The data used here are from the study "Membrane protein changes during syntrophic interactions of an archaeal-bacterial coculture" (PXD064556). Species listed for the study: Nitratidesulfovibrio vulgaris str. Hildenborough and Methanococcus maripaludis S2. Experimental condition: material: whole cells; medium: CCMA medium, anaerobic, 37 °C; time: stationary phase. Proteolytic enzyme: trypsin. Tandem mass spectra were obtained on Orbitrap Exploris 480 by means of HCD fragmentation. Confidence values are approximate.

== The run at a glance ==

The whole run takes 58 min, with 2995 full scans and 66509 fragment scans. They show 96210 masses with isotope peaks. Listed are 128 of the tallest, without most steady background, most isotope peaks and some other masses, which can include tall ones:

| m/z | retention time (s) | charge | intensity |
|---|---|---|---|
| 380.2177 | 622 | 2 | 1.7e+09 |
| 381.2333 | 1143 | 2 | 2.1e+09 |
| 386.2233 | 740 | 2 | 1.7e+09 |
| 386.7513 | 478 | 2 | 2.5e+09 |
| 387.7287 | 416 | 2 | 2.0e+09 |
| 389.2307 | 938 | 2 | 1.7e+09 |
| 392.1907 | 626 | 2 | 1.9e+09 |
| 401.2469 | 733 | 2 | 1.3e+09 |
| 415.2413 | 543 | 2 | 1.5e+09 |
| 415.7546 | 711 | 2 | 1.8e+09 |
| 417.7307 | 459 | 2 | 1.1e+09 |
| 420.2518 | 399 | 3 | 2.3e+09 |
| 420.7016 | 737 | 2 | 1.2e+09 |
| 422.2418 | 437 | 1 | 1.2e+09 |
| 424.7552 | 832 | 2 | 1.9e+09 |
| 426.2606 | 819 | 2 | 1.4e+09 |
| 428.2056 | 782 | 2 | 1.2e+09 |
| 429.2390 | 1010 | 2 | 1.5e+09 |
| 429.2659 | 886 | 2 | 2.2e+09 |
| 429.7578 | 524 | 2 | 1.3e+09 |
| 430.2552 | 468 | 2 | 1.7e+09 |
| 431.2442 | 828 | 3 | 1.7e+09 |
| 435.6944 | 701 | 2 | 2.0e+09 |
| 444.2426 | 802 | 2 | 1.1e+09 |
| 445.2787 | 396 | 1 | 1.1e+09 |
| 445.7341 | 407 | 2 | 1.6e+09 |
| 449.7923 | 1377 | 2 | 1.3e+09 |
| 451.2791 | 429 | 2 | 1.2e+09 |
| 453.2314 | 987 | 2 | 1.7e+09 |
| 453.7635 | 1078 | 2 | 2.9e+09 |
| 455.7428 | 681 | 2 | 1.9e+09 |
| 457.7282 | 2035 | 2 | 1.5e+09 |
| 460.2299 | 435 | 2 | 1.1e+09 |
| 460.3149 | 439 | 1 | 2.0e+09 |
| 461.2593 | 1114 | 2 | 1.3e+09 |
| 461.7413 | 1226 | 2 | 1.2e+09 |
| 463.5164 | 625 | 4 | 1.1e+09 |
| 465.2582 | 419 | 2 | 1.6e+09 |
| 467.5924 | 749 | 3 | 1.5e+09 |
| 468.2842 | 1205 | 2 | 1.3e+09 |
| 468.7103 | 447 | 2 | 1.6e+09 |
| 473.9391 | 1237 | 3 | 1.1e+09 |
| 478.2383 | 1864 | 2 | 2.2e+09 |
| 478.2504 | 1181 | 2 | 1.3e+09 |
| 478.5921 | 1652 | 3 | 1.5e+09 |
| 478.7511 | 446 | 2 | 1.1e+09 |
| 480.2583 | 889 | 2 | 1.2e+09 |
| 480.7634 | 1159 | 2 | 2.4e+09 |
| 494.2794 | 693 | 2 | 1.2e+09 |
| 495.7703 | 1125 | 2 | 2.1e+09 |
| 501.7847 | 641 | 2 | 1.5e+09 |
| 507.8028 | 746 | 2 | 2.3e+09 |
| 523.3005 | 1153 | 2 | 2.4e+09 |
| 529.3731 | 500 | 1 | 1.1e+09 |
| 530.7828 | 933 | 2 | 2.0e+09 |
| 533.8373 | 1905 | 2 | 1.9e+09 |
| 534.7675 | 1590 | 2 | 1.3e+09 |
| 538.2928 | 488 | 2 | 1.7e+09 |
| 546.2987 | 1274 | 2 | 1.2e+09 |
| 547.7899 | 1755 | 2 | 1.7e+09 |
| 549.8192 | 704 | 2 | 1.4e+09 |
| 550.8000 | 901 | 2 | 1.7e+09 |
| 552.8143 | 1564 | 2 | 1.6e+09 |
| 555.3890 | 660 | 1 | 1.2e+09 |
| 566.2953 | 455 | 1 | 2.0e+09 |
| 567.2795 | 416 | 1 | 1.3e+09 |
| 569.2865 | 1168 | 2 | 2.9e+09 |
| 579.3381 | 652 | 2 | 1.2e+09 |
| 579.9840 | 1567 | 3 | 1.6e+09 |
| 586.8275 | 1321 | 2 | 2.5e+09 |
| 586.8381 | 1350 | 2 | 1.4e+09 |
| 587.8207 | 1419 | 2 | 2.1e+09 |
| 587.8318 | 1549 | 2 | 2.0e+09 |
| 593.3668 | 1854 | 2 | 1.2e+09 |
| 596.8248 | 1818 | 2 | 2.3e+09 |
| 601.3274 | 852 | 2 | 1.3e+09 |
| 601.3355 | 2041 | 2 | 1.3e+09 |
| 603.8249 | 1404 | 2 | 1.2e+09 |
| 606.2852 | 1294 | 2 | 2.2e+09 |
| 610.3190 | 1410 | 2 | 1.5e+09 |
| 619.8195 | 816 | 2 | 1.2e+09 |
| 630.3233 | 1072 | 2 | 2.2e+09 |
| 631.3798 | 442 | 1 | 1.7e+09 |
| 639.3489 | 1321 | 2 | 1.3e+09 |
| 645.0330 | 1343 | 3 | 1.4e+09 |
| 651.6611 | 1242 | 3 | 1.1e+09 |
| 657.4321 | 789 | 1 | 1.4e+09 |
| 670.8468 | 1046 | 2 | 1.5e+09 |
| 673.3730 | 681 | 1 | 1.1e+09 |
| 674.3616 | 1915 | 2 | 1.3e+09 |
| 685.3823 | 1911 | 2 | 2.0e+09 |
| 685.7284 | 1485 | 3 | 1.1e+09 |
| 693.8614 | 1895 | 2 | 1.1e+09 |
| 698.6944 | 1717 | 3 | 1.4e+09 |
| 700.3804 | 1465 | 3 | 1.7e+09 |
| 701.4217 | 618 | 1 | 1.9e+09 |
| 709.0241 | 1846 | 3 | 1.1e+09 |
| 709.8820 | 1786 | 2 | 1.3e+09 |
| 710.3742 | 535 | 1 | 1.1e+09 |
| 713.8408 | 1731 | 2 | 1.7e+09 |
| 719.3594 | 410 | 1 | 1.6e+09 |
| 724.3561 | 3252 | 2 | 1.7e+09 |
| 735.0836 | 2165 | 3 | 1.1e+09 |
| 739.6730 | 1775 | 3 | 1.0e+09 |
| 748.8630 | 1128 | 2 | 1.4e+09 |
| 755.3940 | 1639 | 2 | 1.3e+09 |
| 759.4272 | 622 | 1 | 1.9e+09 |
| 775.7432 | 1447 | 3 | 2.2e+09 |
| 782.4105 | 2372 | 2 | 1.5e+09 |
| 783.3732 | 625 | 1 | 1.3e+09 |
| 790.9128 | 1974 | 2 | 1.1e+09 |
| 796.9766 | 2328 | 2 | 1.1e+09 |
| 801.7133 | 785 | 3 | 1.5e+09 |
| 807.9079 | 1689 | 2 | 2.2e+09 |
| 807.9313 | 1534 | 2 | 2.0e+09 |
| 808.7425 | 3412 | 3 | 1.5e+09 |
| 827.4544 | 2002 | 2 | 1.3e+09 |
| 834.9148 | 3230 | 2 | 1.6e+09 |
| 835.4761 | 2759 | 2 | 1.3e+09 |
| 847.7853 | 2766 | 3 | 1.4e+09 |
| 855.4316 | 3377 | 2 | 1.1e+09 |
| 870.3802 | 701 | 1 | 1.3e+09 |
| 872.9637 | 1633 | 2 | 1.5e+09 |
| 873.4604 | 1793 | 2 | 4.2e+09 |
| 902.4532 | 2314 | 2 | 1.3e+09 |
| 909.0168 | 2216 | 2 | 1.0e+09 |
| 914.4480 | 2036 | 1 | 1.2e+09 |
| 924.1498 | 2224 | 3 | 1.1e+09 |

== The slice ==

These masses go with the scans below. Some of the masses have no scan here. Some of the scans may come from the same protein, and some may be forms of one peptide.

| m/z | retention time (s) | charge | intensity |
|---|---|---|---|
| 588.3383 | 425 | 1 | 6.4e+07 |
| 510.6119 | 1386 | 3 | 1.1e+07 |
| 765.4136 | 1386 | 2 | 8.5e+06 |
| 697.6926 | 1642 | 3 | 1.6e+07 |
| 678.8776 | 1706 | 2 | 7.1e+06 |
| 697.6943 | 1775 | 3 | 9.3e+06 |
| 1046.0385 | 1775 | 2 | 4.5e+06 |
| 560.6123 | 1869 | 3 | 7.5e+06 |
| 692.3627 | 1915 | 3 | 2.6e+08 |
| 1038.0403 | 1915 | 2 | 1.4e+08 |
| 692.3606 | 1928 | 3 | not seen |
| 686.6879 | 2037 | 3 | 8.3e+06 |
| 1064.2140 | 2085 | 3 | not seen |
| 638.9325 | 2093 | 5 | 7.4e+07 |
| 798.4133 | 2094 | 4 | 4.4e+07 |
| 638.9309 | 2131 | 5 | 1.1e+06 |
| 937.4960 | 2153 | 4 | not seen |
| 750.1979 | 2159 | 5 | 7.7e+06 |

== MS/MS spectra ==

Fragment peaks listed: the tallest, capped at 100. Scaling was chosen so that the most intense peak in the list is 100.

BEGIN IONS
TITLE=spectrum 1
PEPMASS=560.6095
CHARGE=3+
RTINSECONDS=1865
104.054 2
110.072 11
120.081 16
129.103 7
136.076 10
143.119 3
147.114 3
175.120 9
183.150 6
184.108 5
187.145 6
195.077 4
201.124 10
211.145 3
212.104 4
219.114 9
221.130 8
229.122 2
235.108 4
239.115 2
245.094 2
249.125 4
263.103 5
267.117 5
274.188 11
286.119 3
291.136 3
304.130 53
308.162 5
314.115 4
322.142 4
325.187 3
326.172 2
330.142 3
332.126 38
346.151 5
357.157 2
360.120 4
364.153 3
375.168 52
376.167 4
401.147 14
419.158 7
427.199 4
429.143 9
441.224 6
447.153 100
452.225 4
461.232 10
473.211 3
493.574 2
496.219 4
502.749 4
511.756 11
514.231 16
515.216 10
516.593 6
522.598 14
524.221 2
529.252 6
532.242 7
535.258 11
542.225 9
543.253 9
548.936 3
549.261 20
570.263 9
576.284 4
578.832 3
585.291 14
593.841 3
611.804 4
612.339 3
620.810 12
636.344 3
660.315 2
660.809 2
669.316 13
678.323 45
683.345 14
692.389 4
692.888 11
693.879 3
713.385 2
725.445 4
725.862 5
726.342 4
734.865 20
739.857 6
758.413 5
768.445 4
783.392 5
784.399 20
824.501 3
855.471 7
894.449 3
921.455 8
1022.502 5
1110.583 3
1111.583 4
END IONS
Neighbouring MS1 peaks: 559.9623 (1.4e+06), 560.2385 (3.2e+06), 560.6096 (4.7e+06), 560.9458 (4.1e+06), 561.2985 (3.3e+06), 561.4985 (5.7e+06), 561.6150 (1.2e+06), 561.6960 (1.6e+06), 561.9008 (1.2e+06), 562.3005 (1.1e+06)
Top candidate: NPLDAFTHTLEHER
Confidence in the match: 90%
Source protein: Ferritin (DVU_1568, Q72BR6, Nitratidesulfovibrio vulgaris)
Identified fragments: immonium H at 110.072, immonium F at 120.081, y1 at 175.120, a2 at 184.108, b2-NH3 at 195.077, b2 at 212.104, b3-NH3 at 308.162, b3 at 325.187, internal-PLD at 326.172, y3 at 441.224, y7-H2O^2+ at 452.225, y7^2+ at 461.232, y8-H2O^2+ at 502.749, y8^2+ at 511.756, y13^3+ at 522.598, y4 at 570.263, y9-H2O^2+ at 576.284, y9^2+ at 585.291, y10-H2O^2+ at 611.804, y10^2+ at 620.810, y11-H2O^2+ at 669.316, y11^2+ at 678.323, y5 at 683.345, y12-H2O^2+ at 725.862, y12^2+ at 734.865, y13^2+ at 783.392, y6 at 784.399, y7 at 921.455, y8 at 1022.502

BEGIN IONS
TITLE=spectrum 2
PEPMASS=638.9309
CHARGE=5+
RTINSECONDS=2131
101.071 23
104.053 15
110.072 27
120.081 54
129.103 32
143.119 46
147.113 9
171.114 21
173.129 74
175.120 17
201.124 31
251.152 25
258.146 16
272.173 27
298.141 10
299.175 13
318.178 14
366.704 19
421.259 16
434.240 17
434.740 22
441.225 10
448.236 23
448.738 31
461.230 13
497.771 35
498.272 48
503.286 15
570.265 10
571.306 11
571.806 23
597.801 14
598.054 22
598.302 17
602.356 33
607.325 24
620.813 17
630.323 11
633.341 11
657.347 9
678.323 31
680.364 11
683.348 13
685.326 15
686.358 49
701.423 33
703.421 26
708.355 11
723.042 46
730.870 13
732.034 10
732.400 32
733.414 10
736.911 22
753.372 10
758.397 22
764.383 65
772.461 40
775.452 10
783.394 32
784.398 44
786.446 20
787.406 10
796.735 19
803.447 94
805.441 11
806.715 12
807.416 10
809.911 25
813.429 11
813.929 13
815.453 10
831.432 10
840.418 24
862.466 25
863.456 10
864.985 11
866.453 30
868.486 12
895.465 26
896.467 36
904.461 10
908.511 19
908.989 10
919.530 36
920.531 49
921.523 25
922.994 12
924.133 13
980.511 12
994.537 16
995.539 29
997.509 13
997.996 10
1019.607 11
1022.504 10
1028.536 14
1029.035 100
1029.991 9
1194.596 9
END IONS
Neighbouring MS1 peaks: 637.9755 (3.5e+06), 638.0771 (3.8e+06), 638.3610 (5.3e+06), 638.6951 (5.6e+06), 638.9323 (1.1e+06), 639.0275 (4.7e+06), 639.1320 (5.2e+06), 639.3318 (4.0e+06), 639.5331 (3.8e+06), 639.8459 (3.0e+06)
Relative to scan 1, the neutral mass is about 1510.81 Da heavier. The peaks in common include that scan's y4, y5, y6, y7^2+, y8, y10^2+, y11^2+ and y13^2+.
Top candidate: AVLHPVDAPPAEWKNPLDAFTHTLEHER
Confidence in the match: 99%
Source protein: Ferritin (DVU_1568, Q72BR6, Nitratidesulfovibrio vulgaris)
Identified fragments: immonium H at 110.072, immonium F at 120.081, a2 at 143.119, b2 at 171.114, y1 at 175.120, internal-PAE at 298.141, b7^2+ at 366.704, b4 at 421.259, y3 at 441.225, y7^2+ at 461.230, y4 at 570.265, y10^2+ at 620.813, y11^2+ at 678.323, y5 at 683.348, y17^3+ at 708.355, y18^3+ at 732.034, b7 at 732.400, y19^3+ at 764.383, a8 at 775.452, y13^2+ at 783.394, y6 at 784.398, y20^3+ at 796.735, b8 at 803.447, b15^2+ at 813.429, b15^2+ M+1 at 813.929, y14^2+ at 840.418, y15-H2O^2+ at 895.465, y15^2+ at 904.461, y24^3+ at 924.133, y16^2+ at 997.509, y8 at 1022.504, y20^2+ at 1194.596

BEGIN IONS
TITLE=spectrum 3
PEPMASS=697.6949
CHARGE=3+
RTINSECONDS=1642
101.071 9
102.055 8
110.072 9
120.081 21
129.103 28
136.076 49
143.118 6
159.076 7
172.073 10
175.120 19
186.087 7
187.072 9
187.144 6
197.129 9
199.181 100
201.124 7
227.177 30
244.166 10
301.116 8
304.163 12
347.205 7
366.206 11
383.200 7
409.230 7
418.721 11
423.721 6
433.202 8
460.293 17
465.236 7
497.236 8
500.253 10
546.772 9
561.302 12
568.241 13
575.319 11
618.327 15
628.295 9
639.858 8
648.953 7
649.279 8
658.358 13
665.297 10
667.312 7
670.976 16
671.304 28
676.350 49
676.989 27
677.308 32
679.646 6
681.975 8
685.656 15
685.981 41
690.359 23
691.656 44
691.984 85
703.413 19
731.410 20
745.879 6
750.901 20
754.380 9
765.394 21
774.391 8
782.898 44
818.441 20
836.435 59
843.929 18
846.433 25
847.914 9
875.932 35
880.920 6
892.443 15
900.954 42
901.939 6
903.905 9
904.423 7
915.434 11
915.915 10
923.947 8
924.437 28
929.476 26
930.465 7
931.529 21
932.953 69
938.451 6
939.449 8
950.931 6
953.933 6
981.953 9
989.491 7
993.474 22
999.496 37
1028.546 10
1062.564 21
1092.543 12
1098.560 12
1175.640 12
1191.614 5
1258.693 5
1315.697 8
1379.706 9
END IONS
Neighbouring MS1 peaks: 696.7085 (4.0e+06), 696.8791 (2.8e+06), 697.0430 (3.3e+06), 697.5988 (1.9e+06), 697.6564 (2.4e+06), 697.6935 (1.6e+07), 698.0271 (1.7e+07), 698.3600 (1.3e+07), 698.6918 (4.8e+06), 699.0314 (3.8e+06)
Top candidate: LINGEGQGM[+15.9949]LMLDKDLATR
Confidence in the match: 99%
Source protein: Ferritin (DVU_1568, Q72BR6, Nitratidesulfovibrio vulgaris)
Identified fragments: immonium Q at 101.071, immonium E at 102.055, y1 at 175.120, a2 at 199.181, b2 at 227.177, internal-NGE at 301.116, y3 at 347.205, y4 at 460.293, y5 at 575.319, y12-CH4SO^2+ at 658.358, y12^2+ at 690.359, y6 at 703.413, y13-NH3^2+ at 745.879, y14-CH4SO^2+ at 750.901, y13^2+ at 754.380, y14-NH3^2+ at 774.391, y14^2+ at 782.898, y7 at 818.441, y16-CH4SO^2+ at 843.929, y16^2+ at 875.932, y17-CH4SO^2+ at 900.954, y17-H2O^2+ at 923.947, y17-NH3^2+ at 924.437, y8 at 931.529, y17^2+ at 932.953, y18^2+ at 989.491, y9 at 1062.564, y10 at 1175.640, y11-CH4SO at 1258.693, y12 at 1379.706

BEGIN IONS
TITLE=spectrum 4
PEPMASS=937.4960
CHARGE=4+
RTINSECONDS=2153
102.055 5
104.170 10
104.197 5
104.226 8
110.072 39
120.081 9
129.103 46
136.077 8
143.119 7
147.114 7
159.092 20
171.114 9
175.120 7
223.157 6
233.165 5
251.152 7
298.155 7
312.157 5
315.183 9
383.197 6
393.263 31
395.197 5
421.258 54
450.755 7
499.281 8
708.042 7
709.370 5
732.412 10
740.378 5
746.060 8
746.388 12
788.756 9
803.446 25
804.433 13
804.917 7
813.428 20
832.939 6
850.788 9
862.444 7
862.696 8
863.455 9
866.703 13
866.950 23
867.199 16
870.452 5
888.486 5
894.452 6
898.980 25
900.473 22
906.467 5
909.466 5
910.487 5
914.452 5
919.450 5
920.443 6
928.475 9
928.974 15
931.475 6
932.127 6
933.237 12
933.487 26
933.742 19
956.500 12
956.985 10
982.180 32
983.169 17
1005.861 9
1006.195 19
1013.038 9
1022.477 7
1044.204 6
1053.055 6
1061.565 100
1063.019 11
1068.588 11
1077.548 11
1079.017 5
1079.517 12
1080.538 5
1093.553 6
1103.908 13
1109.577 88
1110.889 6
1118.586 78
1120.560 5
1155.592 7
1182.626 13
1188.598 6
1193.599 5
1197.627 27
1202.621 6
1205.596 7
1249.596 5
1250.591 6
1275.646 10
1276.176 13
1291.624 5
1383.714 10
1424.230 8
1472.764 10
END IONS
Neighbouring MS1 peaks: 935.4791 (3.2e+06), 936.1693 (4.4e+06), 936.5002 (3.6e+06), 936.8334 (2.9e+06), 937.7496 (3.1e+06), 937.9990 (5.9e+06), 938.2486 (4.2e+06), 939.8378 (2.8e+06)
Compared with scan 2, the neutral mass is about 556.34 Da heavier. Shared peaks include scan 2's b2, b4, b7, b8, b15^2+ and y1. Shifted by that mass, divided by the ion's charge: that scan's y10^2+ to 898.980 (y15^2+ here), y11^2+ to 956.500 (y16^2+ here), y13^2+ to 1061.565 (y18^2+ here), y14^2+ to 1118.586 (y19^2+ here), y15^2+ to 1182.626 (y20^2+ here).
Top candidate: AVLHPVDAPPAEWKNPLDAFTHTLEHERLVTSR
Confidence in the match: 99%
Source protein: Ferritin (DVU_1568, Q72BR6, Nitratidesulfovibrio vulgaris)
Identified fragments: immonium E at 102.055, immonium H at 110.072, immonium F at 120.081, a2 at 143.119, immonium W at 159.092, b2 at 171.114, y1 at 175.120, internal-LH-CO at 223.157, internal-LH at 251.152, internal-PVD at 312.157, internal-WK at 315.183, internal-PVDA at 383.197, a4 at 393.263, internal-PPAE at 395.197, b4 at 421.258, b9^2+ at 450.755, b10^2+ at 499.281, y18^3+ at 708.042, internal-PPAEWK at 709.370, b7 at 732.412, y19^3+ at 746.060, y19^3+ M+1 at 746.388, y20^3+ at 788.756, b8 at 803.446, b15-H2O^2+ at 804.433, b15-NH3^2+ at 804.917, b15^2+ at 813.428, y21^3+ at 850.788, y14^2+ at 863.455, y30^4+ at 866.703, y30^4+ M+1 at 866.950, y30^4+ M+2 at 867.199, y15^2+ at 898.980, prec-NH3^4+ at 933.237, prec-NH3^4+ M+1 at 933.487, prec-NH3^4+ M+2 at 933.742, y16^2+ at 956.500, y25^3+ at 982.180, y26^3+ at 1005.861, y26^3+ M+1 at 1006.195, y17^2+ at 1013.038, y27^3+ at 1044.204, y18-NH3^2+ at 1053.055, y18^2+ at 1061.565, b11 at 1068.588, y29^3+ at 1109.577, y19^2+ at 1118.586, y20^2+ at 1182.626, b12 at 1197.627, b13 at 1383.714, y24^2+ at 1424.230, y25^2+ at 1472.764

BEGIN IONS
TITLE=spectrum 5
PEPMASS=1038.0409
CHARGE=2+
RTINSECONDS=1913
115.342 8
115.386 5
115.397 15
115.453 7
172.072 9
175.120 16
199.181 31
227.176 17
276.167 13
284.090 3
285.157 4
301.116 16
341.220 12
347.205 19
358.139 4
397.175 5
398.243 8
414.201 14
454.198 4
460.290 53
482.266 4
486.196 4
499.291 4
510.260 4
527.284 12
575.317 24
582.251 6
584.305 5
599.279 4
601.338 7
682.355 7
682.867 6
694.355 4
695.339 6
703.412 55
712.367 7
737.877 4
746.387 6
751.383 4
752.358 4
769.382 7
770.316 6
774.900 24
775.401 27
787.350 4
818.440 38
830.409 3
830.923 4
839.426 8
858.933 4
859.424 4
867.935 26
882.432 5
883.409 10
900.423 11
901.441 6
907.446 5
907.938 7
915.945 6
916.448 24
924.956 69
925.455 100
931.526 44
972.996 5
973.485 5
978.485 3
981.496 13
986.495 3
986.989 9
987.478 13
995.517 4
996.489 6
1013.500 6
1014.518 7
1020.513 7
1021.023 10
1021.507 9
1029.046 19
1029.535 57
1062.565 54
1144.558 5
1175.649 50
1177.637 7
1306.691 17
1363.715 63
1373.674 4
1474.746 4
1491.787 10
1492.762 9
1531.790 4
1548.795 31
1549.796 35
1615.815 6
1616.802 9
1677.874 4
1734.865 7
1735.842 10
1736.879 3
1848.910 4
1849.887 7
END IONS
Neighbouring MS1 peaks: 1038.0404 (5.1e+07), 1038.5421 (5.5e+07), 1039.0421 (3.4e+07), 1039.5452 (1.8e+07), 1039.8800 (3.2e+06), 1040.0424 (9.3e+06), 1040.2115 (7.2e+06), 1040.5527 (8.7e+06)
Against scan 3, this peptide measures about 16.00 Da lighter. Recurring here: scan 3's y3, y4, y5, y6, y7, y8, y9 and y10. Shifted by that mass, divided by the ion's charge: that scan's y12 to 1363.715, y12^2+ to 682.355, y13^2+ to 746.387, y14^2+ to 774.900, y16^2+ to 867.935.
Top candidate: LINGEGQGMLMLDKDLATR
Confidence in the match: 99%
Source protein: Ferritin (DVU_1568, Q72BR6, Nitratidesulfovibrio vulgaris)
Identified fragments: internal-NG at 172.072, y1 at 175.120, a2 at 199.181, b2 at 227.176, y2 at 276.167, internal-ING at 285.157, internal-NGE at 301.116, b3 at 341.220, y3 at 347.205, internal-NGEG at 358.139, b4 at 398.243, internal-INGE at 414.201, y4 at 460.290, a5 at 499.291, b5-NH3 at 510.260, b5 at 527.284, y5 at 575.317, b6 at 584.305, y12^2+ at 682.355, b7-H2O at 694.355, b7-NH3 at 695.339, y6 at 703.412, b7 at 712.367, y13-NH3^2+ at 737.877, y13^2+ at 746.387, b8-H2O at 751.383, b8-NH3 at 752.358, b8 at 769.382, y14^2+ at 774.900, y14^2+ M+1 at 775.401, y7 at 818.440, y15-H2O^2+ at 830.409, y15^2+ at 839.426, y16-H2O^2+ at 858.933, y16-NH3^2+ at 859.424, y16^2+ at 867.935, b9-NH3 at 883.409, b9 at 900.423, y17-H2O^2+ at 915.945, y17-NH3^2+ at 916.448, y17^2+ at 924.956, y17^2+ M+1 at 925.455, y8 at 931.526, y18^2+ at 981.496, b10-NH3 at 996.489, b10 at 1013.500, prec-H2O^2+ at 1029.046, prec-NH3^2+ at 1029.535, y9 at 1062.565, b11 at 1144.558, y10 at 1175.649, y11 at 1306.691, y12 at 1363.715, y13-NH3 at 1474.746, y13 at 1491.787, y14 at 1548.795, y14 M+1 at 1549.796, y16 at 1734.865, y17 at 1848.910

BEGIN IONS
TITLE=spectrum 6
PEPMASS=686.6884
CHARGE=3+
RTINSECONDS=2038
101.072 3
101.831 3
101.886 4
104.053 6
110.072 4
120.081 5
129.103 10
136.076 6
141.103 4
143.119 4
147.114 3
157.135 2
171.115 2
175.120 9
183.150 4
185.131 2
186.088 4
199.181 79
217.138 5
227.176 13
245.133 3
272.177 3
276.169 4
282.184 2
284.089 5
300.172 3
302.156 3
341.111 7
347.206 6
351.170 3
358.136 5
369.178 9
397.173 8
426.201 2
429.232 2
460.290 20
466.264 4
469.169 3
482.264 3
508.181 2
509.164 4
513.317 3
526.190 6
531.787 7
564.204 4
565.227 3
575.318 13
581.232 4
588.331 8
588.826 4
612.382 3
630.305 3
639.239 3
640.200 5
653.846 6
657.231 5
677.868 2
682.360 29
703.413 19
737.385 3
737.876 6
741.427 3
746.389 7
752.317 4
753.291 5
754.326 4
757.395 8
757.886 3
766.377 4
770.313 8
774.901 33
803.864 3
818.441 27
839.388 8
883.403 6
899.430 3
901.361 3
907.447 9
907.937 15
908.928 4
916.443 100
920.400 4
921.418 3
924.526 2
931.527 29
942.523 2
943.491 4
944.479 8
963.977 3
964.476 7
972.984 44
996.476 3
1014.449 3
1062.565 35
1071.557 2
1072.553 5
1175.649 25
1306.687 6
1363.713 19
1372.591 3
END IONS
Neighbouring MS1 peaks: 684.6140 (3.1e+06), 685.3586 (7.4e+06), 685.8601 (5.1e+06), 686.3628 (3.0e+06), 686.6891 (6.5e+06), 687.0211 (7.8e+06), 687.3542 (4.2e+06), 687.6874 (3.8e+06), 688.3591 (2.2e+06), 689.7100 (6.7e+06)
Compared with scan 5, the neutral mass is about 17.02 Da lighter. Shared peaks include scan 5's y8, y9, y10, y11, y12, y12^2+, y13^2+ and y14^2+. Moved by the same mass, divided by the ion's charge: that scan's b9 to 883.403, y17^2+ to 916.443, y18^2+ to 972.984.
Top candidate: LIN[-17.0265]GEGQGMLMLDKDLATR
Confidence in the match: 70%
Source protein: Ferritin (DVU_1568, Q72BR6, Nitratidesulfovibrio vulgaris), if the peptide is right
Identified fragments: immonium Q at 101.072, immonium M at 104.053, internal-LA-CO at 157.135, y1 at 175.120, internal-LA at 185.131, internal-GQ at 186.088, a2 at 199.181, internal-ML-CO at 217.138, b2 at 227.176, internal-ML at 245.133, y2 at 276.169, internal-N[-17.0265]GE at 284.089, internal-GML at 302.156, internal-N[-17.0265]GEG at 341.111, y3 at 347.206, internal-IN[-17.0265]GE at 397.173, y4 at 460.290, y8^2+ at 466.264, y9^2+ at 531.787, y5 at 575.318, y10^2+ at 588.331, y11^2+ at 653.846, y12^2+ at 682.360, y6 at 703.413, y13-H2O^2+ at 737.385, y13-NH3^2+ at 737.876, y13^2+ at 746.389, y14^2+ at 774.901, y7 at 818.441, b9 at 883.403, y17-NH3^2+ at 907.937, y17^2+ at 916.443, y8 at 931.527, y18-H2O^2+ at 963.977, y18-NH3^2+ at 964.476, y18^2+ at 972.984, y9 at 1062.565, y10 at 1175.649, y11 at 1306.687, y12 at 1363.713

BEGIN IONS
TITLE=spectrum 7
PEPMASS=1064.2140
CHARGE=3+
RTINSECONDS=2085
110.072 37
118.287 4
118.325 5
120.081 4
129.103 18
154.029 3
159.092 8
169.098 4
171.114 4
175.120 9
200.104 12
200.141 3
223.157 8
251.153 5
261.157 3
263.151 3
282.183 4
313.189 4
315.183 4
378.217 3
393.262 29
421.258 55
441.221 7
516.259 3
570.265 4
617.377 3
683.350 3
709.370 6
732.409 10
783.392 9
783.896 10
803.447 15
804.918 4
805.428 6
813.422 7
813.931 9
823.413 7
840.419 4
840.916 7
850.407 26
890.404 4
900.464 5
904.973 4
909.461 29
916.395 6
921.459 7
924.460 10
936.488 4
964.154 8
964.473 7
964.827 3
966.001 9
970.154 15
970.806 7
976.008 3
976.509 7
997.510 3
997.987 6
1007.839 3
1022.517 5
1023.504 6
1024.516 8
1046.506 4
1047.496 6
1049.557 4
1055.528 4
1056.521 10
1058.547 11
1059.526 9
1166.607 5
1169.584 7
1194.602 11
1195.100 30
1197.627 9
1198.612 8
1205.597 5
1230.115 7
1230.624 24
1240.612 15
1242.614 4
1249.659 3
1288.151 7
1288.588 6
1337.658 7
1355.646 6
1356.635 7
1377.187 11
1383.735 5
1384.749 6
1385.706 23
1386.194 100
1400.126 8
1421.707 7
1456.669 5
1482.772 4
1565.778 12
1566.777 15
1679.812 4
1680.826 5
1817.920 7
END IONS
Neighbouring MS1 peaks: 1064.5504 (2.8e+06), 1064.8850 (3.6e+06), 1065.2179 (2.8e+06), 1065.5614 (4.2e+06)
Same neutral mass as scan 2, in a different charge state. Shared peaks include that scan's y3, y4, y5, y8, y13^2+, y14^2+, y16^2+ and y20^2+.
Top candidate: AVLHPVDAPPAEWKNPLDAFTHTLEHER
Confidence in the match: 99%
Source protein: Ferritin (DVU_1568, Q72BR6, Nitratidesulfovibrio vulgaris)
Identified fragments: immonium H at 110.072, immonium F at 120.081, immonium W at 159.092, b2 at 171.114, y1 at 175.120, a4 at 393.262, b4 at 421.258, y3 at 441.221, y4 at 570.265, b6 at 617.377, y5 at 683.350, internal-PPAEWK at 709.370, b7 at 732.409, y13^2+ at 783.392, y13^2+ M+1 at 783.896, b8 at 803.447, b15-NH3^2+ at 804.918, b15^2+ at 813.422, b15^2+ M+1 at 813.931, y14^2+ at 840.419, y14^2+ M+1 at 840.916, y7 at 921.459, b18^2+ at 976.008, y16^2+ at 997.510, y8 at 1022.517, prec-NH3^3+ at 1058.547, y9 at 1169.584, y20^2+ at 1194.602, b22-H2O^2+ at 1195.100, b12 at 1197.627, y21^2+ at 1230.115, y10 at 1240.612, y11 at 1355.646, y24-NH3^2+ at 1377.187, b13 at 1383.735, b13 M+1 at 1384.749, y24^2+ at 1385.706, y13 at 1565.778, y13 M+1 at 1566.777, y14 at 1679.812, y14 M+1 at 1680.826

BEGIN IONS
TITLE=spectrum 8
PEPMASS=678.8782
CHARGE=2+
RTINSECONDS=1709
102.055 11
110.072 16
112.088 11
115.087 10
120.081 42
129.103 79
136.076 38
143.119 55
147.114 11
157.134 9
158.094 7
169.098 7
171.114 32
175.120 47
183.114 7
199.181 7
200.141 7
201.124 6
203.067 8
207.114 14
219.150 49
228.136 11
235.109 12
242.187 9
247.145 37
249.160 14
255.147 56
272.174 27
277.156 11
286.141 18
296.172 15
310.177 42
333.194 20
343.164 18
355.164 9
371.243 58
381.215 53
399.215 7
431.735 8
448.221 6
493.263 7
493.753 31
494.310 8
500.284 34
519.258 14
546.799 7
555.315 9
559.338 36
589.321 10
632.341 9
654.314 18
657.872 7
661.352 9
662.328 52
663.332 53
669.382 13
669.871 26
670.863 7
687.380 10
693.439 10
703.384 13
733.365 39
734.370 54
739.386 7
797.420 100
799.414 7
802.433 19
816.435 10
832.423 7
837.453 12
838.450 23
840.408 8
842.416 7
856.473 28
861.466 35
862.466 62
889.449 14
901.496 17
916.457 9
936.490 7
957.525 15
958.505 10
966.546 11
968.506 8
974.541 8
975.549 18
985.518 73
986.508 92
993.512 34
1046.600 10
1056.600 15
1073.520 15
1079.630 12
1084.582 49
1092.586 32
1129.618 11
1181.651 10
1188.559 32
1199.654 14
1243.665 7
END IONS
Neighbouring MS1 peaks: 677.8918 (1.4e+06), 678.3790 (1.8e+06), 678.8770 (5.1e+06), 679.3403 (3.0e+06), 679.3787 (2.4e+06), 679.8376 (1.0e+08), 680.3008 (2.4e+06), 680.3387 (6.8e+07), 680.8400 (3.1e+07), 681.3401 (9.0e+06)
Top candidate: INDLVNVAIEEK
Confidence in the match: 90%
Source protein: Ferritin (DVU_1568, Q72BR6, Nitratidesulfovibrio vulgaris)
Identified fragments: immonium E at 102.055, y1-H2O at 129.103, y1 at 147.114, a2 at 200.141, b2 at 228.136, b3 at 343.164, b5 at 555.315, y5 at 589.321, prec-H2O^2+ at 669.871, y7 at 802.433, y8 at 901.496, y10 at 1129.618, y11 at 1243.665
Probably co-isolated: AVDSPGEAIADWK [z=2] - b2 at 171.114, b3 at 286.141, y2 at 333.194, y3 at 448.221, y4 at 519.258, y5 at 632.341, y6 at 703.384, y7 at 832.423, y8 at 889.449, y11 at 1188.559

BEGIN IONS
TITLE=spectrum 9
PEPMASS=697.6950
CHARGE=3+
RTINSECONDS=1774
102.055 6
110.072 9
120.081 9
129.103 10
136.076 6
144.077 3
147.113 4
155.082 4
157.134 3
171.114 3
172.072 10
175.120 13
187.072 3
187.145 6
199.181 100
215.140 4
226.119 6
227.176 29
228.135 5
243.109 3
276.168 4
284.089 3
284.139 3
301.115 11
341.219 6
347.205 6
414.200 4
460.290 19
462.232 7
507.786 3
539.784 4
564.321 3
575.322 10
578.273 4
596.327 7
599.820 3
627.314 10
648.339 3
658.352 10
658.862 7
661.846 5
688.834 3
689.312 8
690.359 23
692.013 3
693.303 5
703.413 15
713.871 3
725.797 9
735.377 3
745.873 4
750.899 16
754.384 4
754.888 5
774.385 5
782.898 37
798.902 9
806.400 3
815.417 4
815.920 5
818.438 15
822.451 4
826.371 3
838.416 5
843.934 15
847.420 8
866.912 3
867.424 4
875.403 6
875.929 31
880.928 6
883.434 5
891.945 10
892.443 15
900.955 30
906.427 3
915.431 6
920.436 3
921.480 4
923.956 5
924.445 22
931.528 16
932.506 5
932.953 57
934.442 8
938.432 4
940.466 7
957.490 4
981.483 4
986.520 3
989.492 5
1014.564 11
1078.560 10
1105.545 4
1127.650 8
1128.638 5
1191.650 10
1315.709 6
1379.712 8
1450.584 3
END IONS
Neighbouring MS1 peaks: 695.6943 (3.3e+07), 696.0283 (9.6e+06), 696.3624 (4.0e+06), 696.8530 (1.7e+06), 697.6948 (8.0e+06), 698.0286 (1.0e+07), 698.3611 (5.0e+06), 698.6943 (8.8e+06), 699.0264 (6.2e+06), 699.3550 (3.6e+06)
Same precursor as scan 3, but 2 min later. A modification may sit on another residue here, which would move the fragments between the two sites. The peaks in common include that scan's y8, y12, y12^2+, y13^2+, y14^2+, y16^2+, y17^2+ and y18^2+.
Top candidate: LINGEGQGMLM[+15.9949]LDKDLATR
Confidence in the match: 99%
Source protein: Ferritin (DVU_1568, Q72BR6, Nitratidesulfovibrio vulgaris)
Identified fragments: immonium E at 102.055, internal-NG-CO at 144.077, internal-NG at 172.072, y1 at 175.120, internal-GE at 187.072, a2 at 199.181, b2 at 227.176, internal-IN at 228.135, internal-GQG at 243.109, y2 at 276.168, internal-NGE at 301.115, b3 at 341.219, y3 at 347.205, internal-INGE at 414.200, y4 at 460.290, y9-CH4SO^2+ at 507.786, y9^2+ at 539.784, y5 at 575.322, y10^2+ at 596.327, y11^2+ at 661.846, y12^2+ at 690.359, prec-NH3^3+ at 692.013, y6 at 703.413, y13-NH3^2+ at 745.873, y14-CH4SO^2+ at 750.899, y13^2+ at 754.384, y13^2+ M+1 at 754.888, y14-NH3^2+ at 774.385, y14^2+ at 782.898, y15-CH4SO^2+ at 815.417, y15-CH4SO^2+ M+1 at 815.920, y7 at 818.438, y15-H2O^2+ at 838.416, y16-CH4SO^2+ at 843.934, y15^2+ at 847.420, y16-NH3^2+ at 867.424, y16^2+ at 875.929, y17-CH4SO^2+ at 900.955, y17-H2O^2+ at 923.956, y17-NH3^2+ at 924.445, y8 at 931.528, y17^2+ at 932.953, y18-CH4SO^2+ at 957.490, y18^2+ at 989.492, y9-CH4SO at 1014.564, y9 at 1078.560, y10-CH4SO at 1127.650, y10 at 1191.650, y12-CH4SO at 1315.709, y12 at 1379.712

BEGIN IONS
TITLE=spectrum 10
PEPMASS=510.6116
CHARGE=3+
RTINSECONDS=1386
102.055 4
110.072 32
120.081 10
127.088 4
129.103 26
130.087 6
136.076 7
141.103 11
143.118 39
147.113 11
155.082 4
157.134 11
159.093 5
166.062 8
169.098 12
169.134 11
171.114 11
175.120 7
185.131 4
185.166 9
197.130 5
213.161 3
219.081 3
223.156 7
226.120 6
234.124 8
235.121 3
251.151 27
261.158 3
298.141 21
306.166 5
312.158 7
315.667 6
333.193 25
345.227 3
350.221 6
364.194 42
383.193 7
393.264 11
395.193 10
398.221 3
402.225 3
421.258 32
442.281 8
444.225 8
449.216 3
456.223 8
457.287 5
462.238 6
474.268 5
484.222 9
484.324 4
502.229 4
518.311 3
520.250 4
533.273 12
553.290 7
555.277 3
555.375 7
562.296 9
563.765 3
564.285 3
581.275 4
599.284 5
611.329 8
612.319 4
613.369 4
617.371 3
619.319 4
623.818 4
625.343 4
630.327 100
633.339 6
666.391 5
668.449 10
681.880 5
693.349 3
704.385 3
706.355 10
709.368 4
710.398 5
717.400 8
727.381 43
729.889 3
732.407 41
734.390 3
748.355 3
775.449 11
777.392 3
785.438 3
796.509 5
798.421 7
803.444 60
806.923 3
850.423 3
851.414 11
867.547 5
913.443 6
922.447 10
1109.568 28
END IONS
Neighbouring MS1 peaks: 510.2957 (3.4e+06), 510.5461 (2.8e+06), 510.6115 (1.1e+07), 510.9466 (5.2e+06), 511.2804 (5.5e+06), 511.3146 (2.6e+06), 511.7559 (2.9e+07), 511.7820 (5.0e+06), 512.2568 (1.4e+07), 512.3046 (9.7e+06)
Against scan 2, the neutral mass is about 1660.81 Da lighter. Recurring here: scan 2's b2, b4, b7 and b8. Shifted by that mass, divided by the ion's charge: that scan's y20^2+ to 364.194 (y6^2+ here).
Top candidate: AVLHPVDAPPAEWK
Confidence in the match: 99%
Source protein: Ferritin (DVU_1568, Q72BR6, Nitratidesulfovibrio vulgaris)
Identified fragments: immonium E at 102.055, immonium H at 110.072, y1-H2O at 129.103, y1-NH3 at 130.087, internal-AP-CO at 141.103, a2 at 143.118, y1 at 147.113, immonium W at 159.093, internal-AP at 169.098, internal-PV-CO at 169.134, b2 at 171.114, internal-VL-CO at 185.166, internal-PV at 197.130, internal-VL at 213.161, internal-LH-CO at 223.156, internal-HP at 235.121, internal-LH at 251.151, internal-PAE at 298.141, internal-PVD at 312.158, y5^2+ at 315.667, y2 at 333.193, internal-VLH at 350.221, y6^2+ at 364.194, internal-PVDA at 383.193, a4 at 393.264, internal-PPAE at 395.193, b8^2+ at 402.225, b4 at 421.258, y3-H2O at 444.225, internal-HPVD at 449.216, y3 at 462.238, internal-PAEW at 484.222, b5 at 518.311, y4 at 533.273, internal-PPAEW at 581.275, y5-H2O at 612.319, y11^2+ at 623.818, y5 at 630.327, y6-H2O at 709.368, y6 at 727.381, y13^2+ at 729.889, b7 at 732.407, a8 at 775.449, b8-H2O at 785.438, y7 at 798.421, b8 at 803.444, y8 at 913.443, y10 at 1109.568
Probably co-isolated: GPAQIIPAVR [z=2] - b2 at 155.082, y1 at 175.120, b3 at 226.120, y3 at 345.227, y4 at 442.281, y6 at 668.449, y7 at 796.509, y8 at 867.547

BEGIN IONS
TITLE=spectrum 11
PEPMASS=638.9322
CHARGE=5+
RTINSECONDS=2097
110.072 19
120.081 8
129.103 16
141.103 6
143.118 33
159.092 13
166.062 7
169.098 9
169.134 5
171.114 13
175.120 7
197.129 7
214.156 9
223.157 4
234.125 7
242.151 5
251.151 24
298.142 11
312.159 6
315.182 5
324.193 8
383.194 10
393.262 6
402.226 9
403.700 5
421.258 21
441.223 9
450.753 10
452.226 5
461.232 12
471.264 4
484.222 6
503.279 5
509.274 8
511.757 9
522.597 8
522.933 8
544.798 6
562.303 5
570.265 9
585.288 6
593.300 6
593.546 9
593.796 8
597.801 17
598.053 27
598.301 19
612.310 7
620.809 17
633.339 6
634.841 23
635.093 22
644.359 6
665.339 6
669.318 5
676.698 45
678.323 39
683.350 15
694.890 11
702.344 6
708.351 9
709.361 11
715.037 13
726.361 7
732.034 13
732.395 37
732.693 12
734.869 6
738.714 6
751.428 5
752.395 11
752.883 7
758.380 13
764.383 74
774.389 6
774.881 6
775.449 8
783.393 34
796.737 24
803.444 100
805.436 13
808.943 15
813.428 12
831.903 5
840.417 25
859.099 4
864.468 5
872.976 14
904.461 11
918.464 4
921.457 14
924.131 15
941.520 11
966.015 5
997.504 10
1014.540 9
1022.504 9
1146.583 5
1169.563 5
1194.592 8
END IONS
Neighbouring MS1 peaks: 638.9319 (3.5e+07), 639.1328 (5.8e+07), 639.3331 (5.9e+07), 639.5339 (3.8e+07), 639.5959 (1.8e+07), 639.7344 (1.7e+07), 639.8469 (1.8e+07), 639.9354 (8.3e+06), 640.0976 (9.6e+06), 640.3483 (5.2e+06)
Same neutral mass as scan 7, in a different charge state and at about the same time. The peaks in common include that scan's y4, y5, y7, y8, y13^2+, y14^2+, y16^2+ and y20^2+.
Top candidate: AVLHPVDAPPAEWKNPLDAFTHTLEHER
Confidence in the match: 99%
Source protein: Ferritin (DVU_1568, Q72BR6, Nitratidesulfovibrio vulgaris)
Identified fragments: immonium H at 110.072, immonium F at 120.081, internal-AP-CO at 141.103, a2 at 143.118, immonium W at 159.092, internal-AP at 169.098, internal-PV-CO at 169.134, b2 at 171.114, y1 at 175.120, internal-PV at 197.129, internal-LH-CO at 223.157, internal-LH at 251.151, internal-PAE at 298.142, internal-PVD at 312.159, internal-WK at 315.182, internal-PVDA at 383.194, a4 at 393.262, b8^2+ at 402.226, b4 at 421.258, y3 at 441.223, b9^2+ at 450.753, y7-H2O^2+ at 452.226, y7^2+ at 461.232, internal-PAEW at 484.222, y8^2+ at 511.757, y13^3+ at 522.597, y13^3+ M+1 at 522.933, y4 at 570.265, y9^2+ at 585.288, y10^2+ at 620.809, y16^3+ at 665.339, y11-H2O^2+ at 669.318, y11^2+ at 678.323, y5 at 683.350, y17^3+ at 708.351, internal-PAEWKN at 726.361, y18^3+ at 732.034, y12^2+ at 734.869, y19^3+ at 764.383, y13-H2O^2+ at 774.389, y13-NH3^2+ at 774.881, a8 at 775.449, y13^2+ at 783.393, y20^3+ at 796.737, b8 at 803.444, b15^2+ at 813.428, y14-NH3^2+ at 831.903, y14^2+ at 840.417, y15^2+ at 904.461, y7 at 921.457, y24^3+ at 924.131, y16^2+ at 997.504, y8 at 1022.504, y20^2+ at 1194.592

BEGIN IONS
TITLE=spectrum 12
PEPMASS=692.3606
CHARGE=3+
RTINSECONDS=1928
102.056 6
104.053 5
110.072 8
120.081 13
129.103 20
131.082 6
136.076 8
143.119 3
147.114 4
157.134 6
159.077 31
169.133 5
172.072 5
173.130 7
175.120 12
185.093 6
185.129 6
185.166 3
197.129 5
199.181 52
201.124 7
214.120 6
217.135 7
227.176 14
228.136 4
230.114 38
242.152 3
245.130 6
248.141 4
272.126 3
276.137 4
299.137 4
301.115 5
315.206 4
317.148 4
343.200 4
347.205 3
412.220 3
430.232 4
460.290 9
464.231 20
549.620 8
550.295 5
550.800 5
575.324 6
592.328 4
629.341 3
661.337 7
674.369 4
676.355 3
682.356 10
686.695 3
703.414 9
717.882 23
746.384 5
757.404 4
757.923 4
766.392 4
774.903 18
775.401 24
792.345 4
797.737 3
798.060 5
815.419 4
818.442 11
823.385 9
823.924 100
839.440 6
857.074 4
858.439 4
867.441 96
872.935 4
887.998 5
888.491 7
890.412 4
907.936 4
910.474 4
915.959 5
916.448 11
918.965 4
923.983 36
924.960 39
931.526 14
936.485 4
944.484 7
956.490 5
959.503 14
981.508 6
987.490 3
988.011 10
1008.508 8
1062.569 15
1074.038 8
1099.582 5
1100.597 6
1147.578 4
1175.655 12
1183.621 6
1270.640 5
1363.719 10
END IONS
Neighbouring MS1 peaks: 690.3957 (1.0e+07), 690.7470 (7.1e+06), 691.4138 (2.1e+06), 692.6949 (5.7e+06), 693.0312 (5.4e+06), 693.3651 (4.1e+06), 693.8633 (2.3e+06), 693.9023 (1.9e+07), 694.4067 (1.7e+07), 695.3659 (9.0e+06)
The same neutral mass as scan 5, in a different charge state and at about the same time. Recurring here: scan 5's y9, y10, y12, y12^2+, y13^2+, y14^2+, y17^2+ and y18^2+.
Top candidate: LINGEGQGMLMLDKDLATR
Confidence in the match: 99%
Source protein: Ferritin (DVU_1568, Q72BR6, Nitratidesulfovibrio vulgaris)
Identified fragments: immonium E at 102.056, immonium M at 104.053, y1 at 175.120, a2 at 199.181, b2 at 227.176, internal-NGE at 301.115, y6-H2O^2+ at 343.200, y3 at 347.205, y4 at 460.290, y5 at 575.324, y12^2+ at 682.356, prec-NH3^3+ at 686.695, y6 at 703.414, y13^2+ at 746.384, y14-NH3^2+ at 766.392, y14^2+ at 774.903, y14^2+ M+1 at 775.401, y7 at 818.442, y17-H2O^2+ at 915.959, y17-NH3^2+ at 916.448, y17^2+ at 924.960, y8 at 931.526, y18^2+ at 981.508, y9 at 1062.569, y10 at 1175.655, y12 at 1363.719

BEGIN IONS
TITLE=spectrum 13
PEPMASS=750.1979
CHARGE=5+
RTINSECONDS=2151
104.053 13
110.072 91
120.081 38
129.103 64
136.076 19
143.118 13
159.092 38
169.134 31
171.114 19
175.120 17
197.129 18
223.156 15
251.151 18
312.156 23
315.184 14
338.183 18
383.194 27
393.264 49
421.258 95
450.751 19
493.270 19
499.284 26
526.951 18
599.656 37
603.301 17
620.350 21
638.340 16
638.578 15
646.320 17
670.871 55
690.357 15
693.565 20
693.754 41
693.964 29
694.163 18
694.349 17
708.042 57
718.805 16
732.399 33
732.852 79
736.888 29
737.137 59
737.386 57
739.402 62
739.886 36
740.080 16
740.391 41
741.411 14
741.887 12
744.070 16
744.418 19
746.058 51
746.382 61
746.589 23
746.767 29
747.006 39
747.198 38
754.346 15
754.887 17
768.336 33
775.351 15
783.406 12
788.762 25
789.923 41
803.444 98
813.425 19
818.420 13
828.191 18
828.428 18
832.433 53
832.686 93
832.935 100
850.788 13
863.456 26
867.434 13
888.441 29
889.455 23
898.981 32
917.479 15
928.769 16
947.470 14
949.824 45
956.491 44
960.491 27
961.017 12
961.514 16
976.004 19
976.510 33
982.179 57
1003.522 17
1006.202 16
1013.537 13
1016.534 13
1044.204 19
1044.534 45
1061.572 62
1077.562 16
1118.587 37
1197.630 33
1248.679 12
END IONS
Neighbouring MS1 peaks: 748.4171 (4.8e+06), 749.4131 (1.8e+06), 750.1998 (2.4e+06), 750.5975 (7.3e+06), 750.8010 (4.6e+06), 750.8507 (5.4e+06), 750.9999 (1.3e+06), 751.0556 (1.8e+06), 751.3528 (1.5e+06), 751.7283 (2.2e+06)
Same neutral mass as scan 4, at another charge and at about the same time. Recurring here: that scan's y18^2+, y18^3+, y19^2+, y19^3+, y20^3+, y21^3+, y25^3+ and y27^3+.
Top candidate: AVLHPVDAPPAEWKNPLDAFTHTLEHERLVTSR
Confidence in the match: 99%
Source protein: Ferritin (DVU_1568, Q72BR6, Nitratidesulfovibrio vulgaris)
Identified fragments: immonium H at 110.072, immonium F at 120.081, a2 at 143.118, immonium W at 159.092, internal-PV-CO at 169.134, b2 at 171.114, y1 at 175.120, internal-PV at 197.129, internal-LH-CO at 223.156, internal-LH at 251.151, internal-PVD at 312.156, internal-WK at 315.184, internal-PVDA at 383.194, a4 at 393.264, b4 at 421.258, b9^2+ at 450.751, y12^3+ at 493.270, b10^2+ at 499.284, y13^3+ at 526.951, y15^3+ at 599.656, y10^2+ at 620.350, y11^2+ at 670.871, y18^3+ at 708.042, b7 at 732.399, y12^2+ at 739.402, y19^3+ at 746.058, prec-H2O^5+ at 746.589, y20^3+ at 788.762, y13^2+ at 789.923, b8 at 803.444, b15^2+ at 813.425, y21^3+ at 850.788, y14^2+ at 863.456, y15^2+ at 898.981, b25^3+ at 917.479, y16-H2O^2+ at 947.470, y24^3+ at 949.824, y16^2+ at 956.491, b18^2+ at 976.004, b18^2+ M+1 at 976.510, y25^3+ at 982.179, y27^3+ at 1044.204, y27^3+ M+1 at 1044.534, y18^2+ at 1061.572, y19^2+ at 1118.587, b12 at 1197.630

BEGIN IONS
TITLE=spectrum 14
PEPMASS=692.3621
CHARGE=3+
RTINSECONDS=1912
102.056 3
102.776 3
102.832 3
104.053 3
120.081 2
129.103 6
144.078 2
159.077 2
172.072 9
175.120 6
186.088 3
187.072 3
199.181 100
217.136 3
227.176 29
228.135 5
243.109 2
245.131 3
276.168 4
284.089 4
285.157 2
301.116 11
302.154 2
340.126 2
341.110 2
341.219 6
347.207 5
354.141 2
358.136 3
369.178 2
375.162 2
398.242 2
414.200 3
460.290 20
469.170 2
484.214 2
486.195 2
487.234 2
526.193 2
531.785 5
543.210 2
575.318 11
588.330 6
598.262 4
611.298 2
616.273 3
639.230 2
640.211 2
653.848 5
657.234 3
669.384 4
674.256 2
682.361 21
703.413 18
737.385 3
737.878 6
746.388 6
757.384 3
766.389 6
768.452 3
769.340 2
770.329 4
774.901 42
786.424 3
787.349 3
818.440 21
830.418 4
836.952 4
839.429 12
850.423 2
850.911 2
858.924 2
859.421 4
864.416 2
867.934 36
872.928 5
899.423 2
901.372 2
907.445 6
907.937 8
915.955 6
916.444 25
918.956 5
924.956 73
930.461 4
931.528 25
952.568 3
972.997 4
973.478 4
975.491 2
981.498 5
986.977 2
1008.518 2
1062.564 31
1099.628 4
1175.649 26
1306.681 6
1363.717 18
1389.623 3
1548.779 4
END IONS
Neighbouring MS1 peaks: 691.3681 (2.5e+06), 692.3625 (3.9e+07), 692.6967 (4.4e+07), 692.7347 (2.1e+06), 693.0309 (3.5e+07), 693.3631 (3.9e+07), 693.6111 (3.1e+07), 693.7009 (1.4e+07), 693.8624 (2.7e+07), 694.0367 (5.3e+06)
Same neutral mass as scan 5, in a different charge state and at about the same time. The peaks in common include that scan's y12^2+, y13^2+, y14, y14^2+, y15^2+, y16^2+, y17^2+ and y18^2+.
Top candidate: LINGEGQGMLMLDKDLATR
Confidence in the match: 99%
Source protein: Ferritin (DVU_1568, Q72BR6, Nitratidesulfovibrio vulgaris)
Identified fragments: immonium E at 102.056, immonium M at 104.053, internal-NG-CO at 144.078, internal-GE-CO at 159.077, internal-NG at 172.072, y1 at 175.120, internal-GQ at 186.088, internal-GE at 187.072, a2 at 199.181, b2 at 227.176, internal-IN at 228.135, internal-GQG at 243.109, internal-ML at 245.131, y2 at 276.168, internal-ING at 285.157, internal-NGE at 301.116, internal-GML at 302.154, b3 at 341.219, y3 at 347.207, internal-NGEG at 358.136, b4 at 398.242, internal-INGE at 414.200, y4 at 460.290, y9^2+ at 531.785, y5 at 575.318, y10^2+ at 588.330, y11^2+ at 653.848, y12^2+ at 682.361, y6 at 703.413, y13-H2O^2+ at 737.385, y13-NH3^2+ at 737.878, y13^2+ at 746.388, y14-NH3^2+ at 766.389, y14^2+ at 774.901, y7 at 818.440, y15-H2O^2+ at 830.418, y15^2+ at 839.429, y16-H2O^2+ at 858.924, y16-NH3^2+ at 859.421, y16^2+ at 867.934, y17-H2O^2+ at 915.955, y17-NH3^2+ at 916.444, y17^2+ at 924.956, y8 at 931.528, y18^2+ at 981.498, y9 at 1062.564, y10 at 1175.649, y11 at 1306.681, y12 at 1363.717, y14 at 1548.779

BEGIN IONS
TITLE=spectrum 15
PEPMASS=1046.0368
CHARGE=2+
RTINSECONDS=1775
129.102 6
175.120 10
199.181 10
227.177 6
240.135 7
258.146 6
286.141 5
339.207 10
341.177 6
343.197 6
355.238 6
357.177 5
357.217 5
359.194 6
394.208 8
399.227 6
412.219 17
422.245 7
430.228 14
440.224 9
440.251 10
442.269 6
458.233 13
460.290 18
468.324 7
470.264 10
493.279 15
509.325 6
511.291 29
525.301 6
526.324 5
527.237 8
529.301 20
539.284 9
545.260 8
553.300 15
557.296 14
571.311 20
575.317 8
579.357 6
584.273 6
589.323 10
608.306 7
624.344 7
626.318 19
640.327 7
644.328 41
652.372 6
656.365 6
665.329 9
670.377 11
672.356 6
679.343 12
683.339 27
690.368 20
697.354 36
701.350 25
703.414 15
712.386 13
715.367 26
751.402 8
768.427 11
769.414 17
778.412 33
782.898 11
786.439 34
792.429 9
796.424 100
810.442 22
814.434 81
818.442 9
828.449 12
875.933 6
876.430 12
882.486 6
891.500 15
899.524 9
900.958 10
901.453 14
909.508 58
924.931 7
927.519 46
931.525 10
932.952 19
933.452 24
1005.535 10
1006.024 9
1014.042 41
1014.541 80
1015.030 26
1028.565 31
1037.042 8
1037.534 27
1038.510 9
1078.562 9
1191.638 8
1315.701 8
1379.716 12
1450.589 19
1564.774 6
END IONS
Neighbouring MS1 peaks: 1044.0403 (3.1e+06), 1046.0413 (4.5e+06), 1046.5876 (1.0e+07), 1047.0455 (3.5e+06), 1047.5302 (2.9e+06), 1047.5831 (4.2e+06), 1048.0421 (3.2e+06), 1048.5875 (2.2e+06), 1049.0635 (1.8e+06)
Same neutral mass as scan 3, at another charge, but 2 min later. A modification may sit on another residue here, which would move the fragments between the two sites. Shared peaks include that scan's y5, y6, y7, y8, y12, y14^2+, y16^2+ and y17^2+.
Top candidate: LINGEGQGMLM[+15.9949]LDKDLATR
Confidence in the match: 90%
Source protein: Ferritin (DVU_1568, Q72BR6, Nitratidesulfovibrio vulgaris)
Identified fragments: y1 at 175.120, a2 at 199.181, b2 at 227.177, y4 at 460.290, y5 at 575.317, y6 at 703.414, y14^2+ at 782.898, y7 at 818.442, y16^2+ at 875.933, y16^2+ M+1 at 876.430, y17-CH4SO^2+ at 900.958, y17-CH4SO^2+ M+1 at 901.453, y8 at 931.525, y17^2+ at 932.952, y17^2+ M+1 at 933.452, prec-CH4SO^2+ at 1014.042, prec-CH4SO^2+ M+1 at 1014.541, prec-H2O^2+ at 1037.042, prec-NH3^2+ at 1037.534, y9 at 1078.562, y10 at 1191.638, y12 at 1379.716

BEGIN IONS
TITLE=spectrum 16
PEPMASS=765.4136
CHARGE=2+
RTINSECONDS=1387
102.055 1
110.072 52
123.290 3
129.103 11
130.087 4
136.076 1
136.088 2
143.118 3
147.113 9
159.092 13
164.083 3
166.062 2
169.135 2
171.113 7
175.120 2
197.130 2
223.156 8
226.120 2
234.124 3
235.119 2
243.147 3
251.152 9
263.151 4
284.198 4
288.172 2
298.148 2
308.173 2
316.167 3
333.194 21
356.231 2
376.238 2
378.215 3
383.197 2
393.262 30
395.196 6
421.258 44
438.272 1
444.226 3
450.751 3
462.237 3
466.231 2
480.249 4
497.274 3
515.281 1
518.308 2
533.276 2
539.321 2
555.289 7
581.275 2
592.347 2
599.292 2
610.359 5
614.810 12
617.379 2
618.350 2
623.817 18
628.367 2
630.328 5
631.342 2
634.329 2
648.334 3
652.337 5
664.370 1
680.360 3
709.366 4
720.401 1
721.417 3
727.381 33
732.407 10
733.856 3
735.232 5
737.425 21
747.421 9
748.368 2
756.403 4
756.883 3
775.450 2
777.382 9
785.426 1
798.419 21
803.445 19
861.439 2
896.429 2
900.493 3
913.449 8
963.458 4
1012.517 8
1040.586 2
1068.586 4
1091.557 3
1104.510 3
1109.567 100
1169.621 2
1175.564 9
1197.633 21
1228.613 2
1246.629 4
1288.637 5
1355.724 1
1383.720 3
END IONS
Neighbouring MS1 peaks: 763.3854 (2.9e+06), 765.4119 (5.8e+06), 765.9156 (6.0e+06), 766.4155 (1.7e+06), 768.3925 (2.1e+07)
Same neutral mass as scan 10, in a different charge state and at about the same time. Shared peaks include that scan's y3, y4, y5, y6, y7, y8, y10 and y11^2+.
Top candidate: AVLHPVDAPPAEWK
Confidence in the match: 99%
Source protein: Ferritin (DVU_1568, Q72BR6, Nitratidesulfovibrio vulgaris)
Identified fragments: immonium E at 102.055, immonium H at 110.072, y1-H2O at 129.103, y1-NH3 at 130.087, a2 at 143.118, y1 at 147.113, immonium W at 159.092, internal-PV-CO at 169.135, b2 at 171.113, internal-PV at 197.130, internal-LH-CO at 223.156, internal-HP at 235.119, internal-LH at 251.152, b3 at 284.198, y2-NH3 at 316.167, y2 at 333.194, internal-PVDA at 383.197, a4 at 393.262, internal-PPAE at 395.196, b4 at 421.258, y3-H2O at 444.226, b9^2+ at 450.751, y3 at 462.237, internal-PVDAP at 480.249, b5 at 518.308, y4 at 533.276, y10^2+ at 555.289, internal-PPAEW at 581.275, y11-H2O^2+ at 614.810, b6 at 617.379, y11^2+ at 623.817, y5 at 630.328, y12^2+ at 680.360, y6-H2O at 709.366, y6 at 727.381, b7 at 732.407, prec-H2O^2+ at 756.403, a8 at 775.450, y7 at 798.419, b8 at 803.445, b9 at 900.493, y8 at 913.449, y9 at 1012.517, b11 at 1068.586, y10-H2O at 1091.557, y10 at 1109.567, b12 at 1197.633, y11-H2O at 1228.613, y11 at 1246.629, a13 at 1355.724, b13 at 1383.720

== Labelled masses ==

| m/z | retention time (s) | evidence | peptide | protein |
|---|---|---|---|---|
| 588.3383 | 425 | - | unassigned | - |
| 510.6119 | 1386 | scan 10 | AVLHPVDAPPAEWK | Ferritin (Q72BR6) |
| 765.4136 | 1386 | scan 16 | AVLHPVDAPPAEWK | Ferritin (Q72BR6) |
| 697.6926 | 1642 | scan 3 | LINGEGQGM[+15.9949]LMLDKDLATR | Ferritin (Q72BR6) |
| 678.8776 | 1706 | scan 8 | INDLVNVAIEEK | Ferritin (Q72BR6) |
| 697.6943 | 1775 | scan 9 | LINGEGQGMLM[+15.9949]LDKDLATR | Ferritin (Q72BR6) |
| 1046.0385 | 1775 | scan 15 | LINGEGQGMLM[+15.9949]LDKDLATR | Ferritin (Q72BR6) |
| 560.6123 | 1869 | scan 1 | NPLDAFTHTLEHER | Ferritin (Q72BR6) |
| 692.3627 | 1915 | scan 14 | LINGEGQGMLMLDKDLATR | Ferritin (Q72BR6) |
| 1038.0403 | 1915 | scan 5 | LINGEGQGMLMLDKDLATR | Ferritin (Q72BR6) |
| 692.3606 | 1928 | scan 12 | LINGEGQGMLMLDKDLATR | Ferritin (Q72BR6) |
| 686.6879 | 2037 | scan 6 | LIN[-17.0265]GEGQGMLMLDKDLATR (uncertain) | Ferritin (Q72BR6), if the peptide is right |
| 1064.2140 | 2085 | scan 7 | AVLHPVDAPPAEWKNPLDAFTHTLEHER | Ferritin (Q72BR6) |
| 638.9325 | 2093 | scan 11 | AVLHPVDAPPAEWKNPLDAFTHTLEHER | Ferritin (Q72BR6) |
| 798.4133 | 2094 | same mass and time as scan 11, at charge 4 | AVLHPVDAPPAEWKNPLDAFTHTLEHER | Ferritin (Q72BR6) |
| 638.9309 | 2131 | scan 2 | AVLHPVDAPPAEWKNPLDAFTHTLEHER | Ferritin (Q72BR6) |
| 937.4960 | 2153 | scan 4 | AVLHPVDAPPAEWKNPLDAFTHTLEHERLVTSR | Ferritin (Q72BR6) |
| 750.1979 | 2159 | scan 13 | AVLHPVDAPPAEWKNPLDAFTHTLEHERLVTSR | Ferritin (Q72BR6) |

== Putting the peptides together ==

- Scans 1, 2, 3, 4, 5, 7, 8, 9, 10, 11, 12, 13, 14, 15 and 16: 6 peptides of Ferritin (DVU_1568, Q72BR6, Nitratidesulfovibrio vulgaris). These scans cover residues 68-112 and 143-161 of its 169 residues. Scan 6 may belong here too.